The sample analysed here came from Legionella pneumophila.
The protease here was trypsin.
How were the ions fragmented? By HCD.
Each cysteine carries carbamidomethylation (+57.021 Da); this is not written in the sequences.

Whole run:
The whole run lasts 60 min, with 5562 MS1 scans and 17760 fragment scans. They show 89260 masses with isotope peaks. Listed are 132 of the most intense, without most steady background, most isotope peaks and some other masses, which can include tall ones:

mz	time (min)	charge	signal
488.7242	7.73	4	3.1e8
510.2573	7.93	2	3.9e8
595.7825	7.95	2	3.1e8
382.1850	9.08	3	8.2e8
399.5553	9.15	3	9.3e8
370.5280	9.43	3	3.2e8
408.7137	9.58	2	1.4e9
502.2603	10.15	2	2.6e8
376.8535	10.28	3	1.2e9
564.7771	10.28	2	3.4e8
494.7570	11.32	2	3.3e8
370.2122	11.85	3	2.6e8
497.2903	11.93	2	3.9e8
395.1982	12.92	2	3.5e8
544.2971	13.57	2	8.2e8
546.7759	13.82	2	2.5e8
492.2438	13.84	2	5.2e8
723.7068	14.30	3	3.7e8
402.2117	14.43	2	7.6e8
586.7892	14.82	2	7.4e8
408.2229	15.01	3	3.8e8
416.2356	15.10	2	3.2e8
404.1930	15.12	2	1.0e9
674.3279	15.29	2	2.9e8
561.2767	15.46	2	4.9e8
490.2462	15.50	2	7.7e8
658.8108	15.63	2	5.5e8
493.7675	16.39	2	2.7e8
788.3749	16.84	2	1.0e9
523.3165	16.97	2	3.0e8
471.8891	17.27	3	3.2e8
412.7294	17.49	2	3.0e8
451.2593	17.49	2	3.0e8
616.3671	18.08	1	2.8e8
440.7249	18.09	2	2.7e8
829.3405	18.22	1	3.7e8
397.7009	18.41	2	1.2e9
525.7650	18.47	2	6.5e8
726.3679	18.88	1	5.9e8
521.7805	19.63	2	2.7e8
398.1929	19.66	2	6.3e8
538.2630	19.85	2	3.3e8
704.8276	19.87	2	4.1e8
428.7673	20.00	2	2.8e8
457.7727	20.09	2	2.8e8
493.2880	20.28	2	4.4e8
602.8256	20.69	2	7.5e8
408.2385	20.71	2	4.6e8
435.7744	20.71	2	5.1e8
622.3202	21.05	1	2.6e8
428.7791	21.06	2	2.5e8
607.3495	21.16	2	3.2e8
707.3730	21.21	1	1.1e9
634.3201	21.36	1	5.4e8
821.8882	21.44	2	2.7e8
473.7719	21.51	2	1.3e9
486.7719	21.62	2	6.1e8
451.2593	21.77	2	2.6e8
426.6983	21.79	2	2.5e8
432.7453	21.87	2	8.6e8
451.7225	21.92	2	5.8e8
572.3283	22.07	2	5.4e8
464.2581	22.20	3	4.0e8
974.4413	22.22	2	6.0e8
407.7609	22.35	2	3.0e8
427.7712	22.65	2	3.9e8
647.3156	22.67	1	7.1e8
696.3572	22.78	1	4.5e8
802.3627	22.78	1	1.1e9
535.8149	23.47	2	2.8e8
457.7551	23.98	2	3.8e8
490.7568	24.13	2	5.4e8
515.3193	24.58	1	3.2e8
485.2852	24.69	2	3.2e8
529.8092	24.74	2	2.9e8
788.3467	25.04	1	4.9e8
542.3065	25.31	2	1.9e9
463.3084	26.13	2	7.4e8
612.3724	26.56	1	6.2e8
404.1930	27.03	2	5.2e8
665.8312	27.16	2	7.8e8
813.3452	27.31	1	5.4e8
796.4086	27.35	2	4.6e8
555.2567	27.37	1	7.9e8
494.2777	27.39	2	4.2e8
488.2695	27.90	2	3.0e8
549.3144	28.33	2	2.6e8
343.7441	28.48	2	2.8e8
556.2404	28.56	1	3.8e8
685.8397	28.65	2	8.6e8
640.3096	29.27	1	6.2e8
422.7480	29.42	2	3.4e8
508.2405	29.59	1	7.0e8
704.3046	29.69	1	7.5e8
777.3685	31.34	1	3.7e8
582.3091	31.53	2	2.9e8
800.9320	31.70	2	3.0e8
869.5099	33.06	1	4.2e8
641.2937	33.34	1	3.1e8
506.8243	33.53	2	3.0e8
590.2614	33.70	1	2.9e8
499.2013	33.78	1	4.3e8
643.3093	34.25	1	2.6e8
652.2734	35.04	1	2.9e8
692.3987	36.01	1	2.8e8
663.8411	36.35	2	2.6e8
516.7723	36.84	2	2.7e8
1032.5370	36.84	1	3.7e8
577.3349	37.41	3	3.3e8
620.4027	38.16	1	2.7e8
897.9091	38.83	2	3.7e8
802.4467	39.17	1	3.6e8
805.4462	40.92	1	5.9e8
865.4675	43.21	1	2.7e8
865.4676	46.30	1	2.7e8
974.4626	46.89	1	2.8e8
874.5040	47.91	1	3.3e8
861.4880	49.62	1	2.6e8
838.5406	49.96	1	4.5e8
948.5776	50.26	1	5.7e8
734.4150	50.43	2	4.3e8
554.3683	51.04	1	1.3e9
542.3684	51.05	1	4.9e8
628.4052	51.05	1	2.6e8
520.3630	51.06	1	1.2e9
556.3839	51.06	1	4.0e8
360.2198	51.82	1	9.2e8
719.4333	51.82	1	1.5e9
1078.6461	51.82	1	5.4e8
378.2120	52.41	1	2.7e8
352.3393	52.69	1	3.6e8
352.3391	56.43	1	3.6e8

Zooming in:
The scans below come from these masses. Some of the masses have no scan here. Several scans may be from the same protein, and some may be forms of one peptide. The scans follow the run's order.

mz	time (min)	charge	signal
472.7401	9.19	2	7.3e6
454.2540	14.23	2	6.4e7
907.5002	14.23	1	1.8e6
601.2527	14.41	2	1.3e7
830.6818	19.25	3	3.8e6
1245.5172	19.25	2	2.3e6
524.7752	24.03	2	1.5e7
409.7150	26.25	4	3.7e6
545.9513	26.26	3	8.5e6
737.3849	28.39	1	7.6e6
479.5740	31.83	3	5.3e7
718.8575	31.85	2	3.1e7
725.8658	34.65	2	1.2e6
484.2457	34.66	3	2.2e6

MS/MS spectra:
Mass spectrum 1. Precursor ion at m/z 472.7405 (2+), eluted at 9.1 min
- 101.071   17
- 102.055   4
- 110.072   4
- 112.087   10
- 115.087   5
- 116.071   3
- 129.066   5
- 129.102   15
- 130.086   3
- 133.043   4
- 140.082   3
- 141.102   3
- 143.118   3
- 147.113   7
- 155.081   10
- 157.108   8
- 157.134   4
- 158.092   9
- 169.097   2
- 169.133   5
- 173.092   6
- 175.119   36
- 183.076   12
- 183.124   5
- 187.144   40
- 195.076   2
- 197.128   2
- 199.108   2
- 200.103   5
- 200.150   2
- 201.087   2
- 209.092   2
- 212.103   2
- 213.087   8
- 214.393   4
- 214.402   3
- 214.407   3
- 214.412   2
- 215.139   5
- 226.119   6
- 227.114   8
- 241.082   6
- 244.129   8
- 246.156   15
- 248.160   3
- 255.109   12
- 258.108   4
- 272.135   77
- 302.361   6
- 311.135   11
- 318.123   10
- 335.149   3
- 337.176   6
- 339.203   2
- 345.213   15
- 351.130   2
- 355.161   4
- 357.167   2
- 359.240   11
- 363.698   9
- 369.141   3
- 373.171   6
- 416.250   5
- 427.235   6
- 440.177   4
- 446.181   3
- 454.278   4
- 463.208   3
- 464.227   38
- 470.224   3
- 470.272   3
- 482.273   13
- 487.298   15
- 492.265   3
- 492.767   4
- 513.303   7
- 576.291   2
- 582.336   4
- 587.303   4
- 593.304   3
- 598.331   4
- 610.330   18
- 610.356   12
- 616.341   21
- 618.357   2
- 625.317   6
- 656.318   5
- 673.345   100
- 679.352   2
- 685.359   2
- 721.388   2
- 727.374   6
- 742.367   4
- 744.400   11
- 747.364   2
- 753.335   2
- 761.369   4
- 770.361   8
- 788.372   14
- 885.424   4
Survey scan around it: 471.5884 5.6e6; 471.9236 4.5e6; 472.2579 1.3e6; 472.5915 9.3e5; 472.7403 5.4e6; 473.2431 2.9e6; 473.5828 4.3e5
What each peak is:
| m/z | ion |
|---|---|
| 175.119 | y1+ +R |
| 335.149 | y2+ +C |
| 463.208 | y3+ +Q |
| 576.291 | y4+ +L |
| 673.345 | y5+ +P |
| 337.176 | y5++ |
| 788.372 | y6+ +D |
| 272.135 | b2+ +RD |
| 482.273 | b4+ +PL |
| 610.330 | b5+ +Q |
| 770.361 | b6+ +C |
| 157.108 | y1-H2O+ |
| 158.092 | y1-NH3+ |
| 318.123 | y2-NH3+ |
| 446.181 | y3-NH3+ |
| 656.318 | y5-NH3+ |
| 255.109 | b2-NH3+ |
| 593.304 | b5-NH3+ |
| 753.335 | b6-NH3+ |
| 454.278 | a4+ |
| 582.336 | a5+ |
| 742.367 | a6+ |
| 464.227 | prec-NH3++ |
| 213.087 | int DP |
| 339.203 | int PLQ |
| 101.071 | imm. Q |
| 112.087 | imm. R-NH3 |
| 133.043 | imm. C(cam) |
Assignment: RDPLQCR
Assignment confidence: 0.99
Not ruled out: nothing close
Source protein: Acyltransferase (JBK99_02175, A0A128GNA1)

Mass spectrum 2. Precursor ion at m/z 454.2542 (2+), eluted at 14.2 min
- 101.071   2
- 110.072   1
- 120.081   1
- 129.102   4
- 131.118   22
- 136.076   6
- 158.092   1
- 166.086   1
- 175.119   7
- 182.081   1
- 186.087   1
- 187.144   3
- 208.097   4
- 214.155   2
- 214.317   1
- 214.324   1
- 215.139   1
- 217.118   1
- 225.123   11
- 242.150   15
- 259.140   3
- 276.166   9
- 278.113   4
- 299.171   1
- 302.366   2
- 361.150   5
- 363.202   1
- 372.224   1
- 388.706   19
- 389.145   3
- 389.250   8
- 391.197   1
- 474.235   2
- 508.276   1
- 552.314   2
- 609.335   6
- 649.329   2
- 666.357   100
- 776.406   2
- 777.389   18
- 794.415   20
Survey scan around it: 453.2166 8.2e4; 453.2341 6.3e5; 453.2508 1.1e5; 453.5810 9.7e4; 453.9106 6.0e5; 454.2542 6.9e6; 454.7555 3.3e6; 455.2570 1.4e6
What each peak is:
| m/z | ion |
|---|---|
| 175.119 | y1+ +R |
| 276.166 | y2+ +T |
| 389.250 | y3+ +I |
| 552.314 | y4+ +Y |
| 609.335 | y5+ +G |
| 666.357 | y6+ +G |
| 794.415 | y7+ +Q |
| 242.150 | b2+ +IQ |
| 299.171 | b3+ +G |
| 158.092 | y1-NH3+ |
| 259.140 | y2-NH3+ |
| 372.224 | y3-NH3+ |
| 649.329 | y6-NH3+ |
| 776.406 | y7-H2O+ |
| 777.389 | y7-NH3+ |
| 388.706 | y7-H2O++ |
| 225.123 | b2-NH3+ |
| 214.155 | a2+ |
| 186.087 | int QG |
| 187.144 | int IT-CO |
| 215.139 | int IT |
| 278.113 | int GGY |
| 391.197 | int GGYI |
| 101.071 | imm. Q |
| 136.076 | imm. Y |
Assignment: IQGGYITR
Assignment confidence: 0.99
Not ruled out: nothing close
Source protein: Acyltransferase (JBK99_02175, A0A128GNA1)

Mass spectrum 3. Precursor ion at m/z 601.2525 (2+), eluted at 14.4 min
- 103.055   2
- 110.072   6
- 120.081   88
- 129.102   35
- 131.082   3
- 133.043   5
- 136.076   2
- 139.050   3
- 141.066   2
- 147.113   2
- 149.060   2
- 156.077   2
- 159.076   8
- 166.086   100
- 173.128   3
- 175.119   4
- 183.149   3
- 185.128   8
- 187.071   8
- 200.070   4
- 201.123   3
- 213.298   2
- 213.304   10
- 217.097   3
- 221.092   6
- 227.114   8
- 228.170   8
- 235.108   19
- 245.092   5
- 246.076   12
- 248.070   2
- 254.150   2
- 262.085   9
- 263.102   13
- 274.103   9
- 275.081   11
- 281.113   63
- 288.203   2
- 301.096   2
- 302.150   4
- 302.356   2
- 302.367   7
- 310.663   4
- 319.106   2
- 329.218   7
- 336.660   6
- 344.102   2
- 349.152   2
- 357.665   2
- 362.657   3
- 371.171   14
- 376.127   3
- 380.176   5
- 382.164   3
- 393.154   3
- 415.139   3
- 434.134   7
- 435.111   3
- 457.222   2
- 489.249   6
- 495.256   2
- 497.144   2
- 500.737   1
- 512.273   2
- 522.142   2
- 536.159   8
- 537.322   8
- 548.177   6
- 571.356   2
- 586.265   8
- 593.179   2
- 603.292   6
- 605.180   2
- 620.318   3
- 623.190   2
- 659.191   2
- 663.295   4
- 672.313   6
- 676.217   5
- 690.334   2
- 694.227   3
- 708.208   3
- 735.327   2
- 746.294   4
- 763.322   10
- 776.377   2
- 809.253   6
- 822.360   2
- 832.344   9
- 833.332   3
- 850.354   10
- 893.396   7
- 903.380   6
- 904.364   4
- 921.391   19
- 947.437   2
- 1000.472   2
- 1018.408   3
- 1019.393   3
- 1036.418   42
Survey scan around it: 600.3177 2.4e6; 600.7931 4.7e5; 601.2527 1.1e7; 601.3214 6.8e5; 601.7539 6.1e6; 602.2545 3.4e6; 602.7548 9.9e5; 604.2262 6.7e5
What each peak is:
| m/z | ion |
|---|---|
| 166.086 | y1+ +F |
| 281.113 | y2+ +D |
| 228.170 | b2+ +KV |
| 329.218 | b3+ +T |
| 489.249 | b4+ +C |
| 603.292 | b5+ +N |
| 302.150 | b5++ |
| 763.322 | b6+ +C |
| 382.164 | b6++ |
| 850.354 | b7+ +S |
| 921.391 | b8+ +A |
| 1036.418 | b9+ +D |
| 263.102 | y2-H2O+ |
| 586.265 | b5-NH3+ |
| 746.294 | b6-NH3+ |
| 832.344 | b7-H2O+ |
| 833.332 | b7-NH3+ |
| 903.380 | b8-H2O+ |
| 904.364 | b8-NH3+ |
| 1018.408 | b9-H2O+ |
| 1019.393 | b9-NH3+ |
| 735.327 | a6+ |
| 822.360 | a7+ |
| 893.396 | a8+ |
| 131.082 | int SA-CO |
| 141.066 | int SA-H2O |
| 159.076 | int SA |
| 173.128 | int VT-CO |
| 187.071 | int AD |
| 201.123 | int VT |
| 248.070 | int CS |
| 262.085 | int TC |
| 274.103 | int SAD |
| 275.081 | int CN |
| 301.096 | int CSA-H2O |
| 319.106 | int CSA |
| 376.127 | int TCN |
| 434.134 | int CSAD |
| 435.111 | int CNC |
| 522.142 | int CNCS |
| 536.159 | int TCNC |
| 120.081 | imm. F |
| 133.043 | imm. C(cam) |
Assignment: KVTCNCSADF
Assignment confidence: 0.99
Not ruled out: nothing close
Source protein: Acyltransferase (JBK99_02175, A0A128GNA1)

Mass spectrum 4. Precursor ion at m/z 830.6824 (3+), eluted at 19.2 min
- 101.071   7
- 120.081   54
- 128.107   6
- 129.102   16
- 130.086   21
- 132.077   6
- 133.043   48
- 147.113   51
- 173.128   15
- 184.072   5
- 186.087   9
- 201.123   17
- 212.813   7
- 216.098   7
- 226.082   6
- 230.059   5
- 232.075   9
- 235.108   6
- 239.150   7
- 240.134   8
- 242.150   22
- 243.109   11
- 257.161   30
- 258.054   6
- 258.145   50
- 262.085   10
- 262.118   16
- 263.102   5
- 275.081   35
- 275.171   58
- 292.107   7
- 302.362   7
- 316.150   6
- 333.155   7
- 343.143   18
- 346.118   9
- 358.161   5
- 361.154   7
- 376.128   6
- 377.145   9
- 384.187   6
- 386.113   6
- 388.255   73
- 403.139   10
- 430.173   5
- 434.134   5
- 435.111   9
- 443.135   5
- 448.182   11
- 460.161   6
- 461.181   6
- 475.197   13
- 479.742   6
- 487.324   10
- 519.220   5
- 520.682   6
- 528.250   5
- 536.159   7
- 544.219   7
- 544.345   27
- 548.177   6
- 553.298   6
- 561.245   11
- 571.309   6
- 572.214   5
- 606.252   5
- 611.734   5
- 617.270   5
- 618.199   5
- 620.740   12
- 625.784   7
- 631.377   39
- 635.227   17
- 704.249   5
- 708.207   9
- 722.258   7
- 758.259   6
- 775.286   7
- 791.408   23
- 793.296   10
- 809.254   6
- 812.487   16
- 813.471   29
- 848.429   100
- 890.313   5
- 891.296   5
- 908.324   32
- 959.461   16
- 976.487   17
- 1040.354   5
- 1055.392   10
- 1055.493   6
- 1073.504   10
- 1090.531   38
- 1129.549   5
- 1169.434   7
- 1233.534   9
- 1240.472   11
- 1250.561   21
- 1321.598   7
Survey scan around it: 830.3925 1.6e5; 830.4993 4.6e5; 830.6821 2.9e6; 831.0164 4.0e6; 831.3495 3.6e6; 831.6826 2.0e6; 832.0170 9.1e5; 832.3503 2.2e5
What each peak is:
| m/z | ion |
|---|---|
| 147.113 | y1+ +K |
| 275.171 | y2+ +Q |
| 388.255 | y3+ +I |
| 487.324 | y4+ +V |
| 544.345 | y5+ +G |
| 631.377 | y6+ +S |
| 791.408 | y7+ +C |
| 848.429 | y8+ +G |
| 976.487 | y9+ +Q |
| 1090.531 | y10+ +N |
| 1250.561 | y11+ +C |
| 625.784 | y11++ |
| 1321.598 | y12+ +A |
| 201.123 | b2+ +VT |
| 361.154 | b3+ +C |
| 475.197 | b4+ +N |
| 635.227 | b5+ +C |
| 722.258 | b6+ +S |
| 793.296 | b7+ +A |
| 908.324 | b8+ +D |
| 1055.392 | b9+ +F |
| 1169.434 | b10+ +N |
| 1240.472 | b11+ +A |
| 129.102 | y1-H2O+ |
| 130.086 | y1-NH3+ |
| 257.161 | y2-H2O+ |
| 258.145 | y2-NH3+ |
| 959.461 | y9-NH3+ |
| 479.742 | y9-H2O++ |
| 1073.504 | y10-NH3+ |
| 1233.534 | y11-NH3+ |
| 617.270 | y11-NH3++ |
| 343.143 | b3-H2O+ |
| 618.199 | b5-NH3+ |
| 704.249 | b6-H2O+ |
| 775.286 | b7-H2O+ |
| 890.313 | b8-H2O+ |
| 891.296 | b8-NH3+ |
| 173.128 | a2+ |
| 333.155 | a3+ |
| 186.087 | int NA |
| 232.075 | int AC |
| 235.108 | int DF-CO |
| 242.150 | int IQ |
| 243.109 | int NQ |
| 262.085 | int TC |
| 262.118 | int FN |
| 263.102 | int DF |
| 275.081 | int CN |
| 346.118 | int NAC |
| 376.128 | int TCN |
| 377.145 | int DFN |
| 403.139 | int CNQ |
| 434.134 | int CSAD |
| 435.111 | int CNC |
| 448.182 | int ADFN |
| 460.161 | int NACN |
| 536.159 | int TCNC |
| 101.071 | imm. Q |
| 120.081 | imm. F |
| 133.043 | imm. C(cam) |
Assignment: VTCNCSADFNACNQGCSGVIQK
Assignment confidence: 0.99
Not ruled out: nothing close
Source protein: Acyltransferase (JBK99_02175, A0A128GNA1)

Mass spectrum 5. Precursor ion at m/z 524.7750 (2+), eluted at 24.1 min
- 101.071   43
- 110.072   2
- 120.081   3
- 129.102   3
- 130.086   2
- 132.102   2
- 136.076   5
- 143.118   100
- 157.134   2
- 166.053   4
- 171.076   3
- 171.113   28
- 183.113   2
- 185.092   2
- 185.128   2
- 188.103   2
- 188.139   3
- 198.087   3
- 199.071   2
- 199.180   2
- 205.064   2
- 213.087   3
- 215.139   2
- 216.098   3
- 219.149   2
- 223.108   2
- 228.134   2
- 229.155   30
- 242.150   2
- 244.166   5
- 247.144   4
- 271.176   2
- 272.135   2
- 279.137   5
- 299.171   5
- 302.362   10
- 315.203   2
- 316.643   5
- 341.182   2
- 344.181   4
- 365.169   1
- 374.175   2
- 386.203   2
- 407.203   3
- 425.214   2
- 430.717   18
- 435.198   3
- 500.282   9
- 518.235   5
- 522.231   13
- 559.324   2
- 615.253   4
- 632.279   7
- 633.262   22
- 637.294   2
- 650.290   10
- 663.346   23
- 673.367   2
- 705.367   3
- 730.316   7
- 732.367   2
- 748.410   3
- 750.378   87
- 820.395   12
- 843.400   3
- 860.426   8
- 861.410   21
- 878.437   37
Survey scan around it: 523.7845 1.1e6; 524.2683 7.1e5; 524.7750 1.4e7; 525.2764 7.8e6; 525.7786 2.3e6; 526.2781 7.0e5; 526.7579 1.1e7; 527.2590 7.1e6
What each peak is:
| m/z | ion |
|---|---|
| 132.102 | y1+ +L |
| 229.155 | y2+ +P |
| 344.181 | y3+ +D |
| 500.282 | y4+ +R |
| 663.346 | y5+ +Y |
| 750.378 | y6+ +S |
| 878.437 | y7+ +Q |
| 171.113 | b2+ +GL |
| 299.171 | b3+ +Q |
| 386.203 | b4+ +S |
| 705.367 | b6+ +YR |
| 820.395 | b7+ +D |
| 732.367 | y6-H2O+ |
| 860.426 | y7-H2O+ |
| 861.410 | y7-NH3+ |
| 430.717 | y7-H2O++ |
| 143.118 | a2+ |
| 271.176 | a3+ |
| 185.092 | int DP-CO |
| 188.103 | int QS-CO |
| 198.087 | int QS-H2O |
| 213.087 | int DP |
| 216.098 | int QS |
| 242.150 | int LQ |
| 272.135 | int RD |
| 407.203 | int SYR |
| 435.198 | int YRD |
| 522.231 | int SYRD |
| 101.071 | imm. Q |
| 136.076 | imm. Y |
Assignment: GLQSYRDPL
Assignment confidence: 0.99
Not ruled out: nothing close
Source protein: Acyltransferase (JBK99_02175, A0A128GNA1)

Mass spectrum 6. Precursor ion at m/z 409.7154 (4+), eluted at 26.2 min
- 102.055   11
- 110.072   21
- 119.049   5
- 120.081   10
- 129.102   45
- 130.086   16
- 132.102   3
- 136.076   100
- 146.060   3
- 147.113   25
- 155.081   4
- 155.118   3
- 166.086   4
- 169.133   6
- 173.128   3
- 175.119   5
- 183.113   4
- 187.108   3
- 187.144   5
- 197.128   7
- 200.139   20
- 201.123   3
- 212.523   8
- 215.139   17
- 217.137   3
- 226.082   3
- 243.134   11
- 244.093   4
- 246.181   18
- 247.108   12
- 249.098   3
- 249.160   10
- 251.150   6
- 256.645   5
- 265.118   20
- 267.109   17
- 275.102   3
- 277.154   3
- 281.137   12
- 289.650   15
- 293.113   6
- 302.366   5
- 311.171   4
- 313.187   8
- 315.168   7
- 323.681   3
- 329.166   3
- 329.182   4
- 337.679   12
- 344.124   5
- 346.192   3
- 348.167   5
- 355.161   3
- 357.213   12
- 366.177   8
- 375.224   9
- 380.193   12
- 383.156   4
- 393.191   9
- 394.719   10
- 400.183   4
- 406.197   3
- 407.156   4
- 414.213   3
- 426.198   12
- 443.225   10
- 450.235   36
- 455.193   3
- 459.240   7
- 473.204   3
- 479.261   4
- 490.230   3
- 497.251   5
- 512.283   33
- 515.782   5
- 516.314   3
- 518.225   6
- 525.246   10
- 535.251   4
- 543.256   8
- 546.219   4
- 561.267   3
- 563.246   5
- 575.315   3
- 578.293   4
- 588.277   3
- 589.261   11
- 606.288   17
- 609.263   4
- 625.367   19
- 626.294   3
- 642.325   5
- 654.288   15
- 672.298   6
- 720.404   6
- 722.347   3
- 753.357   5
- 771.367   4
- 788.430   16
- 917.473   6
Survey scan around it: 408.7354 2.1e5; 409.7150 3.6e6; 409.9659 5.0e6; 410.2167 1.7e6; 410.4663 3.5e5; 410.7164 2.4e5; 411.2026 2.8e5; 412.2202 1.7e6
What each peak is:
| m/z | ion |
|---|---|
| 147.113 | y1+ +K |
| 246.181 | y2+ +V |
| 375.224 | y3+ +E |
| 512.283 | y4+ +H |
| 256.645 | y4++ |
| 625.367 | y5+ +L |
| 313.187 | y5++ |
| 788.430 | y6+ +Y |
| 394.719 | y6++ |
| 917.473 | y7+ +E |
| 459.240 | y7++ |
| 515.782 | y8++ +L |
| 200.139 | b2+ +AK |
| 329.182 | b3+ +E |
| 443.225 | b4+ +N |
| 606.288 | b5+ +Y |
| 497.251 | b12+++ |
| 129.102 | y1-H2O+ |
| 130.086 | y1-NH3+ |
| 357.213 | y3-H2O+ |
| 450.235 | y7-H2O++ |
| 183.113 | b2-NH3+ |
| 311.171 | b3-H2O+ |
| 426.198 | b4-NH3+ |
| 588.277 | b5-H2O+ |
| 589.261 | b5-NH3+ |
| 578.293 | a5+ |
| 215.139 | int LE-CO |
| 226.082 | int EN-H2O |
| 243.134 | int LE |
| 244.093 | int EN |
| 249.098 | int HE-H2O |
| 249.160 | int YL-CO |
| 251.150 | int LH |
| 265.118 | int EY-CO |
| 267.109 | int HE |
| 275.102 | int EY-H2O |
| 277.154 | int YL |
| 293.113 | int EY |
| 348.167 | int HEV-H2O |
| 366.177 | int HEV |
| 380.193 | int LHE |
| 406.197 | int YLE |
| 407.156 | int ENY |
| 414.213 | int YLH |
| 479.261 | int LHEV |
| 535.251 | int KENY |
| 543.256 | int EYLH |
| 102.055 | imm. E |
| 110.072 | imm. H |
| 136.076 | imm. Y |
Assignment: AKENYLEYLHEVK
Assignment confidence: 0.99
Not ruled out: nothing close
Source protein: Acyltransferase (JBK99_02175, A0A128GNA1)

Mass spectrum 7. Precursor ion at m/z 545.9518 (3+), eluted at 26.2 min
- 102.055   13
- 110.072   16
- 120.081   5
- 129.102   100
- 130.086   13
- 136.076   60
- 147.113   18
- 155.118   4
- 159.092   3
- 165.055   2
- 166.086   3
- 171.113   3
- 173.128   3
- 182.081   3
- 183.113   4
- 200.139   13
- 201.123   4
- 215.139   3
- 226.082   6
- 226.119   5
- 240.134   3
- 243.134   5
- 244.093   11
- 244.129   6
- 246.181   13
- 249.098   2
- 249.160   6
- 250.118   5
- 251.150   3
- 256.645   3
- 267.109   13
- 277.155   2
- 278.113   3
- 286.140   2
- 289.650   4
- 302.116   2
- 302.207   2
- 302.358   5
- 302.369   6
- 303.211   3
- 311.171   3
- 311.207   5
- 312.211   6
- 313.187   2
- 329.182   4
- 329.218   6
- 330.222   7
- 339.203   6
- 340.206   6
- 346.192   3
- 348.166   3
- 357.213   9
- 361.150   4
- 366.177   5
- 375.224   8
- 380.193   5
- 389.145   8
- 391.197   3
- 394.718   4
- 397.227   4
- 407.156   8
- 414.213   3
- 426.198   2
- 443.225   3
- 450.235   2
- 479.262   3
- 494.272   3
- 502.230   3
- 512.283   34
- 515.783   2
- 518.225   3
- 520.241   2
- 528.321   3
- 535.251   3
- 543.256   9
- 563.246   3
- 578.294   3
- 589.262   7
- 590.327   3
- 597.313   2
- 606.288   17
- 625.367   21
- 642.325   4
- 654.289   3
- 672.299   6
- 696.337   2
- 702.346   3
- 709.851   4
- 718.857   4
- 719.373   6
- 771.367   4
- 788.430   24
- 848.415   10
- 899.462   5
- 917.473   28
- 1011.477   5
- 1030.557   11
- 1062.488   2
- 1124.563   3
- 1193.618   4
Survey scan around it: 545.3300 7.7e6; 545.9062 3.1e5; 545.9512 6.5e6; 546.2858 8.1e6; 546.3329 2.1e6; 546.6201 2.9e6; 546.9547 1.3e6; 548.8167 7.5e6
Same neutral mass as scan 6, at another charge and at about the same time. The peaks in common include that scan's y4+, y4++, y5+, y5++, y6+, y6++, y7+ and y8++.
What each peak is:
| m/z | ion |
|---|---|
| 147.113 | y1+ +K |
| 246.181 | y2+ +V |
| 375.224 | y3+ +E |
| 512.283 | y4+ +H |
| 256.645 | y4++ |
| 625.367 | y5+ +L |
| 313.187 | y5++ |
| 788.430 | y6+ +Y |
| 394.718 | y6++ |
| 917.473 | y7+ +E |
| 1030.557 | y8+ +L |
| 515.783 | y8++ |
| 1193.618 | y9+ +Y |
| 597.313 | y9++ |
| 718.857 | y11++ +EN |
| 200.139 | b2+ +AK |
| 329.182 | b3+ +E |
| 443.225 | b4+ +N |
| 606.288 | b5+ +Y |
| 719.373 | b6+ +L |
| 848.415 | b7+ +E |
| 1011.477 | b8+ +Y |
| 1124.563 | b9+ +L |
| 129.102 | y1-H2O+ |
| 130.086 | y1-NH3+ |
| 357.213 | y3-H2O+ |
| 494.272 | y4-H2O+ |
| 899.462 | y7-H2O+ |
| 450.235 | y7-H2O++ |
| 709.851 | y11-H2O++ |
| 183.113 | b2-NH3+ |
| 311.171 | b3-H2O+ |
| 426.198 | b4-NH3+ |
| 589.262 | b5-NH3+ |
| 702.346 | b6-NH3+ |
| 578.294 | a5+ |
| 215.139 | int LE-CO |
| 226.082 | int EN-H2O |
| 243.134 | int LE |
| 244.093 | int EN |
| 249.098 | int HE-H2O |
| 249.160 | int YL-CO |
| 250.118 | int NY-CO |
| 251.150 | int LH |
| 267.109 | int HE |
| 277.155 | int YL |
| 278.113 | int NY |
| 348.166 | int HEV-H2O |
| 366.177 | int HEV |
| 380.193 | int LHE |
| 389.145 | int ENY-H2O |
| 391.197 | int NYL |
| 407.156 | int ENY |
| 414.213 | int YLH |
| 479.262 | int LHEV |
| 520.241 | int ENYL |
| 535.251 | int KENY |
| 543.256 | int EYLH |
| 102.055 | imm. E |
| 110.072 | imm. H |
| 136.076 | imm. Y |
Assignment: AKENYLEYLHEVK
Assignment confidence: 0.99
Not ruled out: nothing close
Source protein: Acyltransferase (JBK99_02175, A0A128GNA1)

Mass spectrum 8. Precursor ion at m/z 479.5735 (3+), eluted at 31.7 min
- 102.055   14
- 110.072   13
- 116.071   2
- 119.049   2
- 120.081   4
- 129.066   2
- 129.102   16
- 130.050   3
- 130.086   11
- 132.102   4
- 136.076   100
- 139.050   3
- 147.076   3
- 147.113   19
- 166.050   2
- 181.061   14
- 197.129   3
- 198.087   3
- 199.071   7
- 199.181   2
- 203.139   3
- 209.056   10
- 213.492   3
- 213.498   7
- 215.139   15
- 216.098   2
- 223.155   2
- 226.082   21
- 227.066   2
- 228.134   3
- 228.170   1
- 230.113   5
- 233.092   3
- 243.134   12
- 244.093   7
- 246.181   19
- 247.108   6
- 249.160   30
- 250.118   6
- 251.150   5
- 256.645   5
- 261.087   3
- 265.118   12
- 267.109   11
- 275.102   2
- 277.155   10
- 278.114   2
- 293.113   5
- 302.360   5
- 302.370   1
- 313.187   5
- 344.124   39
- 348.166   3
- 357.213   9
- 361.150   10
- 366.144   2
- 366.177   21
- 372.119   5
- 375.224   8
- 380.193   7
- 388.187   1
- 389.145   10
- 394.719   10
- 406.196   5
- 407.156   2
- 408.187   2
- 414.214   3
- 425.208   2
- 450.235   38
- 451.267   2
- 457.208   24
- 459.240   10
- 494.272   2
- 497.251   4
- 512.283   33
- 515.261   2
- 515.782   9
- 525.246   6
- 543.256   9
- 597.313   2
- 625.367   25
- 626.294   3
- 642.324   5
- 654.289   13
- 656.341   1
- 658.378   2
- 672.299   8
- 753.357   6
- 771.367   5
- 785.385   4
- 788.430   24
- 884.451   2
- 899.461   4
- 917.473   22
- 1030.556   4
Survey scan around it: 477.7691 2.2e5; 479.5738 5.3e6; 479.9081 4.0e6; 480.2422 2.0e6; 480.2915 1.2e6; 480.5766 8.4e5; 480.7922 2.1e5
Relative to scan 6, the neutral mass is about 199.13 Da lighter. The peaks in common include scan 6's y4++, y5+, y5++, y6+, y6++, y7+, y7++ and y8++. Shifted by that mass: scan 6's b4+ to 244.093 (b2+ here), b5+ to 407.156 (b3+ here).
What each peak is:
| m/z | ion |
|---|---|
| 147.113 | y1+ +K |
| 246.181 | y2+ +V |
| 375.224 | y3+ +E |
| 512.283 | y4+ +H |
| 256.645 | y4++ |
| 625.367 | y5+ +L |
| 313.187 | y5++ |
| 788.430 | y6+ +Y |
| 394.719 | y6++ |
| 917.473 | y7+ +E |
| 459.240 | y7++ |
| 1030.556 | y8+ +L |
| 515.782 | y8++ |
| 597.313 | y9++ +Y |
| 244.093 | b2+ +EN |
| 407.156 | b3+ +Y |
| 129.102 | y1-H2O+ |
| 130.086 | y1-NH3+ |
| 228.170 | y2-H2O+ |
| 357.213 | y3-H2O+ |
| 494.272 | y4-H2O+ |
| 899.461 | y7-H2O+ |
| 450.235 | y7-H2O++ |
| 226.082 | b2-H2O+ |
| 227.066 | b2-NH3+ |
| 389.145 | b3-H2O+ |
| 102.055 | a1+ |
| 216.098 | a2+ |
| 215.139 | int LE-CO |
| 223.155 | int LH-CO |
| 243.134 | int LE |
| 249.160 | int YL-CO |
| 250.118 | int NY-CO |
| 251.150 | int LH |
| 265.118 | int EY-CO |
| 267.109 | int HE |
| 275.102 | int EY-H2O |
| 277.155 | int YL |
| 278.114 | int NY |
| 293.113 | int EY |
| 348.166 | int HEV-H2O |
| 366.177 | int HEV |
| 380.193 | int LHE |
| 388.187 | int YLE-H2O |
| 406.196 | int YLE |
| 414.214 | int YLH |
| 543.256 | int EYLH |
| 110.072 | imm. H |
| 136.076 | imm. Y |
Assignment: ENYLEYLHEVK
Assignment confidence: 0.99
Not ruled out: nothing close
Source protein: Acyltransferase (JBK99_02175, A0A128GNA1)

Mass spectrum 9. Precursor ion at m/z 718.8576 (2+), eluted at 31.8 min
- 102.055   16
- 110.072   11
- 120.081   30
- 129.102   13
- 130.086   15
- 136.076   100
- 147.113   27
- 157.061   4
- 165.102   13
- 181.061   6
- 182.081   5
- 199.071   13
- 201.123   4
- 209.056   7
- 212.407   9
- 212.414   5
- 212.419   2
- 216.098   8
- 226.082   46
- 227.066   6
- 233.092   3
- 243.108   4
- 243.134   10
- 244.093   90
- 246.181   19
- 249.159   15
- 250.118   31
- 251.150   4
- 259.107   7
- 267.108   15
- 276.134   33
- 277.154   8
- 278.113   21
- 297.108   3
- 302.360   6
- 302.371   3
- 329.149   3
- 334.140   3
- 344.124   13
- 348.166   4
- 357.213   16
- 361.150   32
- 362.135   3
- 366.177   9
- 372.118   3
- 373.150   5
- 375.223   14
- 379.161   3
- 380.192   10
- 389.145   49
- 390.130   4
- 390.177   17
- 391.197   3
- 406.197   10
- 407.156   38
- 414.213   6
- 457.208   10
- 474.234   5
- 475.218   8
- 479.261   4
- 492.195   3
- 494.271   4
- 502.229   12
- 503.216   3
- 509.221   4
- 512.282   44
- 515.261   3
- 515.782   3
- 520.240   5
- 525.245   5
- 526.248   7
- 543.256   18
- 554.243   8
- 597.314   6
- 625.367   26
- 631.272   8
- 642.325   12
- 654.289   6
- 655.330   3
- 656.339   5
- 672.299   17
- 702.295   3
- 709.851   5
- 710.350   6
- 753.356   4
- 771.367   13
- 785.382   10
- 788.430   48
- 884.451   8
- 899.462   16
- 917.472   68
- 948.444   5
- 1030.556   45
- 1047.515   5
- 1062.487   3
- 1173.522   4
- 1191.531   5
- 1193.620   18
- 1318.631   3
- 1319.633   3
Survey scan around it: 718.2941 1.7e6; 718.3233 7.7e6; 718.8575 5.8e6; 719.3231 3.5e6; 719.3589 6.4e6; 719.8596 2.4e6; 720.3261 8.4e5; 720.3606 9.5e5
Same neutral mass as scan 8, at another charge and at about the same time. The peaks in common include scan 8's y3+, y4+, y5+, y6+, y7+, y8+, y8++ and y9++.
What each peak is:
| m/z | ion |
|---|---|
| 147.113 | y1+ +K |
| 246.181 | y2+ +V |
| 375.223 | y3+ +E |
| 512.282 | y4+ +H |
| 625.367 | y5+ +L |
| 788.430 | y6+ +Y |
| 917.472 | y7+ +E |
| 1030.556 | y8+ +L |
| 515.782 | y8++ |
| 1193.620 | y9+ +Y |
| 597.314 | y9++ |
| 244.093 | b2+ +EN |
| 407.156 | b3+ +Y |
| 520.240 | b4+ +L |
| 1062.487 | b8+ |
| 1191.531 | b9+ +E |
| 129.102 | y1-H2O+ |
| 130.086 | y1-NH3+ |
| 357.213 | y3-H2O+ |
| 494.271 | y4-H2O+ |
| 899.462 | y7-H2O+ |
| 226.082 | b2-H2O+ |
| 227.066 | b2-NH3+ |
| 389.145 | b3-H2O+ |
| 390.130 | b3-NH3+ |
| 502.229 | b4-H2O+ |
| 503.216 | b4-NH3+ |
| 631.272 | b5-H2O+ |
| 1173.522 | b9-H2O+ |
| 102.055 | a1+ |
| 216.098 | a2+ |
| 379.161 | a3+ |
| 709.851 | prec-H2O++ |
| 710.350 | prec-NH3++ |
| 243.134 | int LE |
| 249.159 | int YL-CO |
| 250.118 | int NY-CO |
| 251.150 | int LH |
| 267.108 | int HE |
| 277.154 | int YL |
| 278.113 | int NY |
| 348.166 | int HEV-H2O |
| 366.177 | int HEV |
| 380.192 | int LHE |
| 391.197 | int NYL |
| 406.197 | int YLE |
| 414.213 | int YLH |
| 479.261 | int LHEV |
| 543.256 | int EYLH |
| 110.072 | imm. H |
| 136.076 | imm. Y |
Assignment: ENYLEYLHEVK
Assignment confidence: 0.99
Not ruled out: nothing close
Source protein: Acyltransferase (JBK99_02175, A0A128GNA1)

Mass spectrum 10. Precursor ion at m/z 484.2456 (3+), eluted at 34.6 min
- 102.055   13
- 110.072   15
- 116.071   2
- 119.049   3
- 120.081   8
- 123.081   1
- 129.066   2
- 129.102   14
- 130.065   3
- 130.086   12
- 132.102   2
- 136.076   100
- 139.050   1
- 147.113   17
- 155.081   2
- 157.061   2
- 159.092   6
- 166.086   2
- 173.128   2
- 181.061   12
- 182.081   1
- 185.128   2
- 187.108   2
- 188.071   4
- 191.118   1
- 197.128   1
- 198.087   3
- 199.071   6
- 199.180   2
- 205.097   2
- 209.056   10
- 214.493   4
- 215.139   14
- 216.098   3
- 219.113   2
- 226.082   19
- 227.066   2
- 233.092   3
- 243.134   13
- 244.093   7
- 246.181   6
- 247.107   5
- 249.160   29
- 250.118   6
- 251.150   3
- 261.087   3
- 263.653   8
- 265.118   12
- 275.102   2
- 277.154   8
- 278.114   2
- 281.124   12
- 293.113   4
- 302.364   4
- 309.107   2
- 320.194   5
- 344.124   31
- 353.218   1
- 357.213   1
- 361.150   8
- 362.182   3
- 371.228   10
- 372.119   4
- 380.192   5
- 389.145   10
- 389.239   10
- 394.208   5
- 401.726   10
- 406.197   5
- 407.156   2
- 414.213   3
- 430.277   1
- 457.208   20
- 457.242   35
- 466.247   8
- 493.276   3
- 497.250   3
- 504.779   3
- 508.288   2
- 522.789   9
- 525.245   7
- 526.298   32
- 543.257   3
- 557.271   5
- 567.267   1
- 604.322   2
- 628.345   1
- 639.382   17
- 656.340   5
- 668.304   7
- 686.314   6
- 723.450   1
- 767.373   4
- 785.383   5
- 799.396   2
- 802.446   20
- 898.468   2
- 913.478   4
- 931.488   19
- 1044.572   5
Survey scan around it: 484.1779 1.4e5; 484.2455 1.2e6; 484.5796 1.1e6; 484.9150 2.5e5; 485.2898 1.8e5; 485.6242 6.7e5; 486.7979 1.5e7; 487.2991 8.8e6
Against scan 9, this peptide measures about 14.01 Da heavier. Shared peaks include that scan's b2+, b3+, y1+ and y2+. Shifted by that mass: scan 9's y3+ to 389.239, y4+ to 526.298, y5+ to 639.382, y6+ to 802.446, y7+ to 931.488.
What each peak is:
| m/z | ion |
|---|---|
| 147.113 | y1+ +K |
| 246.181 | y2+ +V |
| 389.239 | y3+ +E[+14.0157] |
| 526.298 | y4+ +H |
| 263.653 | y4++ |
| 639.382 | y5+ +L |
| 320.194 | y5++ |
| 802.446 | y6+ +Y |
| 401.726 | y6++ |
| 931.488 | y7+ +E |
| 466.247 | y7++ |
| 1044.572 | y8+ +L |
| 522.789 | y8++ |
| 604.322 | y9++ +Y |
| 244.093 | b2+ +EN |
| 407.156 | b3+ +Y |
| 129.102 | y1-H2O+ |
| 130.086 | y1-NH3+ |
| 371.228 | y3-H2O+ |
| 508.288 | y4-H2O+ |
| 913.478 | y7-H2O+ |
| 457.242 | y7-H2O++ |
| 226.082 | b2-H2O+ |
| 227.066 | b2-NH3+ |
| 389.145 | b3-H2O+ |
| 102.055 | a1+ |
| 216.098 | a2+ |
| 215.139 | int LE-CO |
| 243.134 | int LE |
| 249.160 | int YL-CO |
| 250.118 | int NY-CO |
| 251.150 | int LH |
| 265.118 | int EY-CO |
| 275.102 | int EY-H2O |
| 277.154 | int YL |
| 278.114 | int NY |
| 281.124 | int HE[+14.0157] |
| 293.113 | int EY |
| 362.182 | int HE[+14.0157]V-H2O |
| 380.192 | int HE[+14.0157]V |
| 394.208 | int LHE[+14.0157] |
| 406.197 | int YLE |
| 414.213 | int YLH |
| 493.276 | int LHE[+14.0157]V |
| 543.257 | int EYLH |
| 557.271 | int YLHE[+14.0157] |
| 110.072 | imm. H |
| 136.076 | imm. Y |
Assignment: ENYLEYLHE[+14.0157]VK
Assignment confidence: 0.90
Not ruled out: nothing close
Source protein: Acyltransferase (JBK99_02175, A0A128GNA1)

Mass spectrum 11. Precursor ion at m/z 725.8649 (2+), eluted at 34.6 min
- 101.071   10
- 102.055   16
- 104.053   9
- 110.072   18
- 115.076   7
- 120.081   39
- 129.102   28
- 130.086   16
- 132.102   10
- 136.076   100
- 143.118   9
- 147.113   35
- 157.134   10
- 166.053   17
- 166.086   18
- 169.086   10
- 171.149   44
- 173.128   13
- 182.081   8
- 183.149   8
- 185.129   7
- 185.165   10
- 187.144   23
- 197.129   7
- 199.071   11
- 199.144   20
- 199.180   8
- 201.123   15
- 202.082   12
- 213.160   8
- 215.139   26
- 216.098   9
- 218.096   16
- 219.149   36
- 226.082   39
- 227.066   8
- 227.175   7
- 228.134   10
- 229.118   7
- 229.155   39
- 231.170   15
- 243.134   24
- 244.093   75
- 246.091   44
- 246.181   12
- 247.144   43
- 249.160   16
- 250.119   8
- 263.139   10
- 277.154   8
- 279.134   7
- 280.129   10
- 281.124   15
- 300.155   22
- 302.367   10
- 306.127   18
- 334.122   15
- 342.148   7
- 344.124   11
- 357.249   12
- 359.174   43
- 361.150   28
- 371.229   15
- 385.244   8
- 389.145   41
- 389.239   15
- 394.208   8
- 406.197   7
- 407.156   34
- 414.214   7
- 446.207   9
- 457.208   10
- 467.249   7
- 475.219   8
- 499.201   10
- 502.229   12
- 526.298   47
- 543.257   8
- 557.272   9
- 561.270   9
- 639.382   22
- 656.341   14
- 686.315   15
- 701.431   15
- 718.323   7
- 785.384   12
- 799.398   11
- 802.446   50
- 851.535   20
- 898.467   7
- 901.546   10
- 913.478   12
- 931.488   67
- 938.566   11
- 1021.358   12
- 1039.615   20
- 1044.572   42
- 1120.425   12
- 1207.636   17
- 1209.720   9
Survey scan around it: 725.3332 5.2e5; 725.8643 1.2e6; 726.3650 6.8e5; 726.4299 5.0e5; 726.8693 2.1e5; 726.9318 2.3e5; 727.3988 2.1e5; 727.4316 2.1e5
Same neutral mass as scan 10, at another charge and at about the same time. Recurring here: scan 10's y1+, y2+, y3+, y4+, y5+, y6+, y7+ and y8+.
What each peak is:
| m/z | ion |
|---|---|
| 147.113 | y1+ +K |
| 246.181 | y2+ +V |
| 389.239 | y3+ +E[+14.0157] |
| 526.298 | y4+ +H |
| 639.382 | y5+ +L |
| 802.446 | y6+ +Y |
| 931.488 | y7+ +E |
| 1044.572 | y8+ +L |
| 1207.636 | y9+ +Y |
| 244.093 | b2+ +EN |
| 407.156 | b3+ +Y |
| 129.102 | y1-H2O+ |
| 130.086 | y1-NH3+ |
| 229.155 | y2-NH3+ |
| 371.229 | y3-H2O+ |
| 913.478 | y7-H2O+ |
| 226.082 | b2-H2O+ |
| 227.066 | b2-NH3+ |
| 389.145 | b3-H2O+ |
| 502.229 | b4-H2O+ |
| 102.055 | a1+ |
| 216.098 | a2+ |
| 215.139 | int LE-CO |
| 243.134 | int LE |
| 249.160 | int YL-CO |
| 277.154 | int YL |
| 281.124 | int HE[+14.0157] |
| 394.208 | int LHE[+14.0157] |
| 406.197 | int YLE |
| 414.214 | int YLH |
| 543.257 | int EYLH |
| 557.272 | int YLHE[+14.0157] |
| 110.072 | imm. H |
| 136.076 | imm. Y |
Assignment: ENYLEYLHE[+14.0157]VK
Assignment confidence: 0.90
Not ruled out: nothing close
Source protein: Acyltransferase (JBK99_02175, A0A128GNA1)

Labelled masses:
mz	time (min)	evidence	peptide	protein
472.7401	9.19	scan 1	RDPLQCR	Acyltransferase (A0A128GNA1)
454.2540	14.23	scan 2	IQGGYITR	Acyltransferase (A0A128GNA1)
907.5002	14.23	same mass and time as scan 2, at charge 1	IQGGYITR	Acyltransferase (A0A128GNA1)
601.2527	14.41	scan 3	KVTCNCSADF	Acyltransferase (A0A128GNA1)
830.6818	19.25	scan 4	VTCNCSADFNACNQGCSGVIQK	Acyltransferase (A0A128GNA1)
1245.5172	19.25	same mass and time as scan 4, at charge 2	VTCNCSADFNACNQGCSGVIQK	Acyltransferase (A0A128GNA1)
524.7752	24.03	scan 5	GLQSYRDPL	Acyltransferase (A0A128GNA1)
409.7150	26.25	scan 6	AKENYLEYLHEVK	Acyltransferase (A0A128GNA1)
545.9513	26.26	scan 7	AKENYLEYLHEVK	Acyltransferase (A0A128GNA1)
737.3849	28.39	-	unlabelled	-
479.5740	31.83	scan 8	ENYLEYLHEVK	Acyltransferase (A0A128GNA1)
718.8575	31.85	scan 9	ENYLEYLHEVK	Acyltransferase (A0A128GNA1)
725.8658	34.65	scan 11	ENYLEYLHE[+14.0157]VK	Acyltransferase (A0A128GNA1)
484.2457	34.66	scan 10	ENYLEYLHE[+14.0157]VK	Acyltransferase (A0A128GNA1)

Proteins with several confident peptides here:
- Scans 1, 2, 3, 4, 5, 6, 7, 8, 9, 10 and 11: 7 peptides of Acyltransferase (JBK99_02175, A0A128GNA1). These scans cover residues 65-120 of its 129 residues.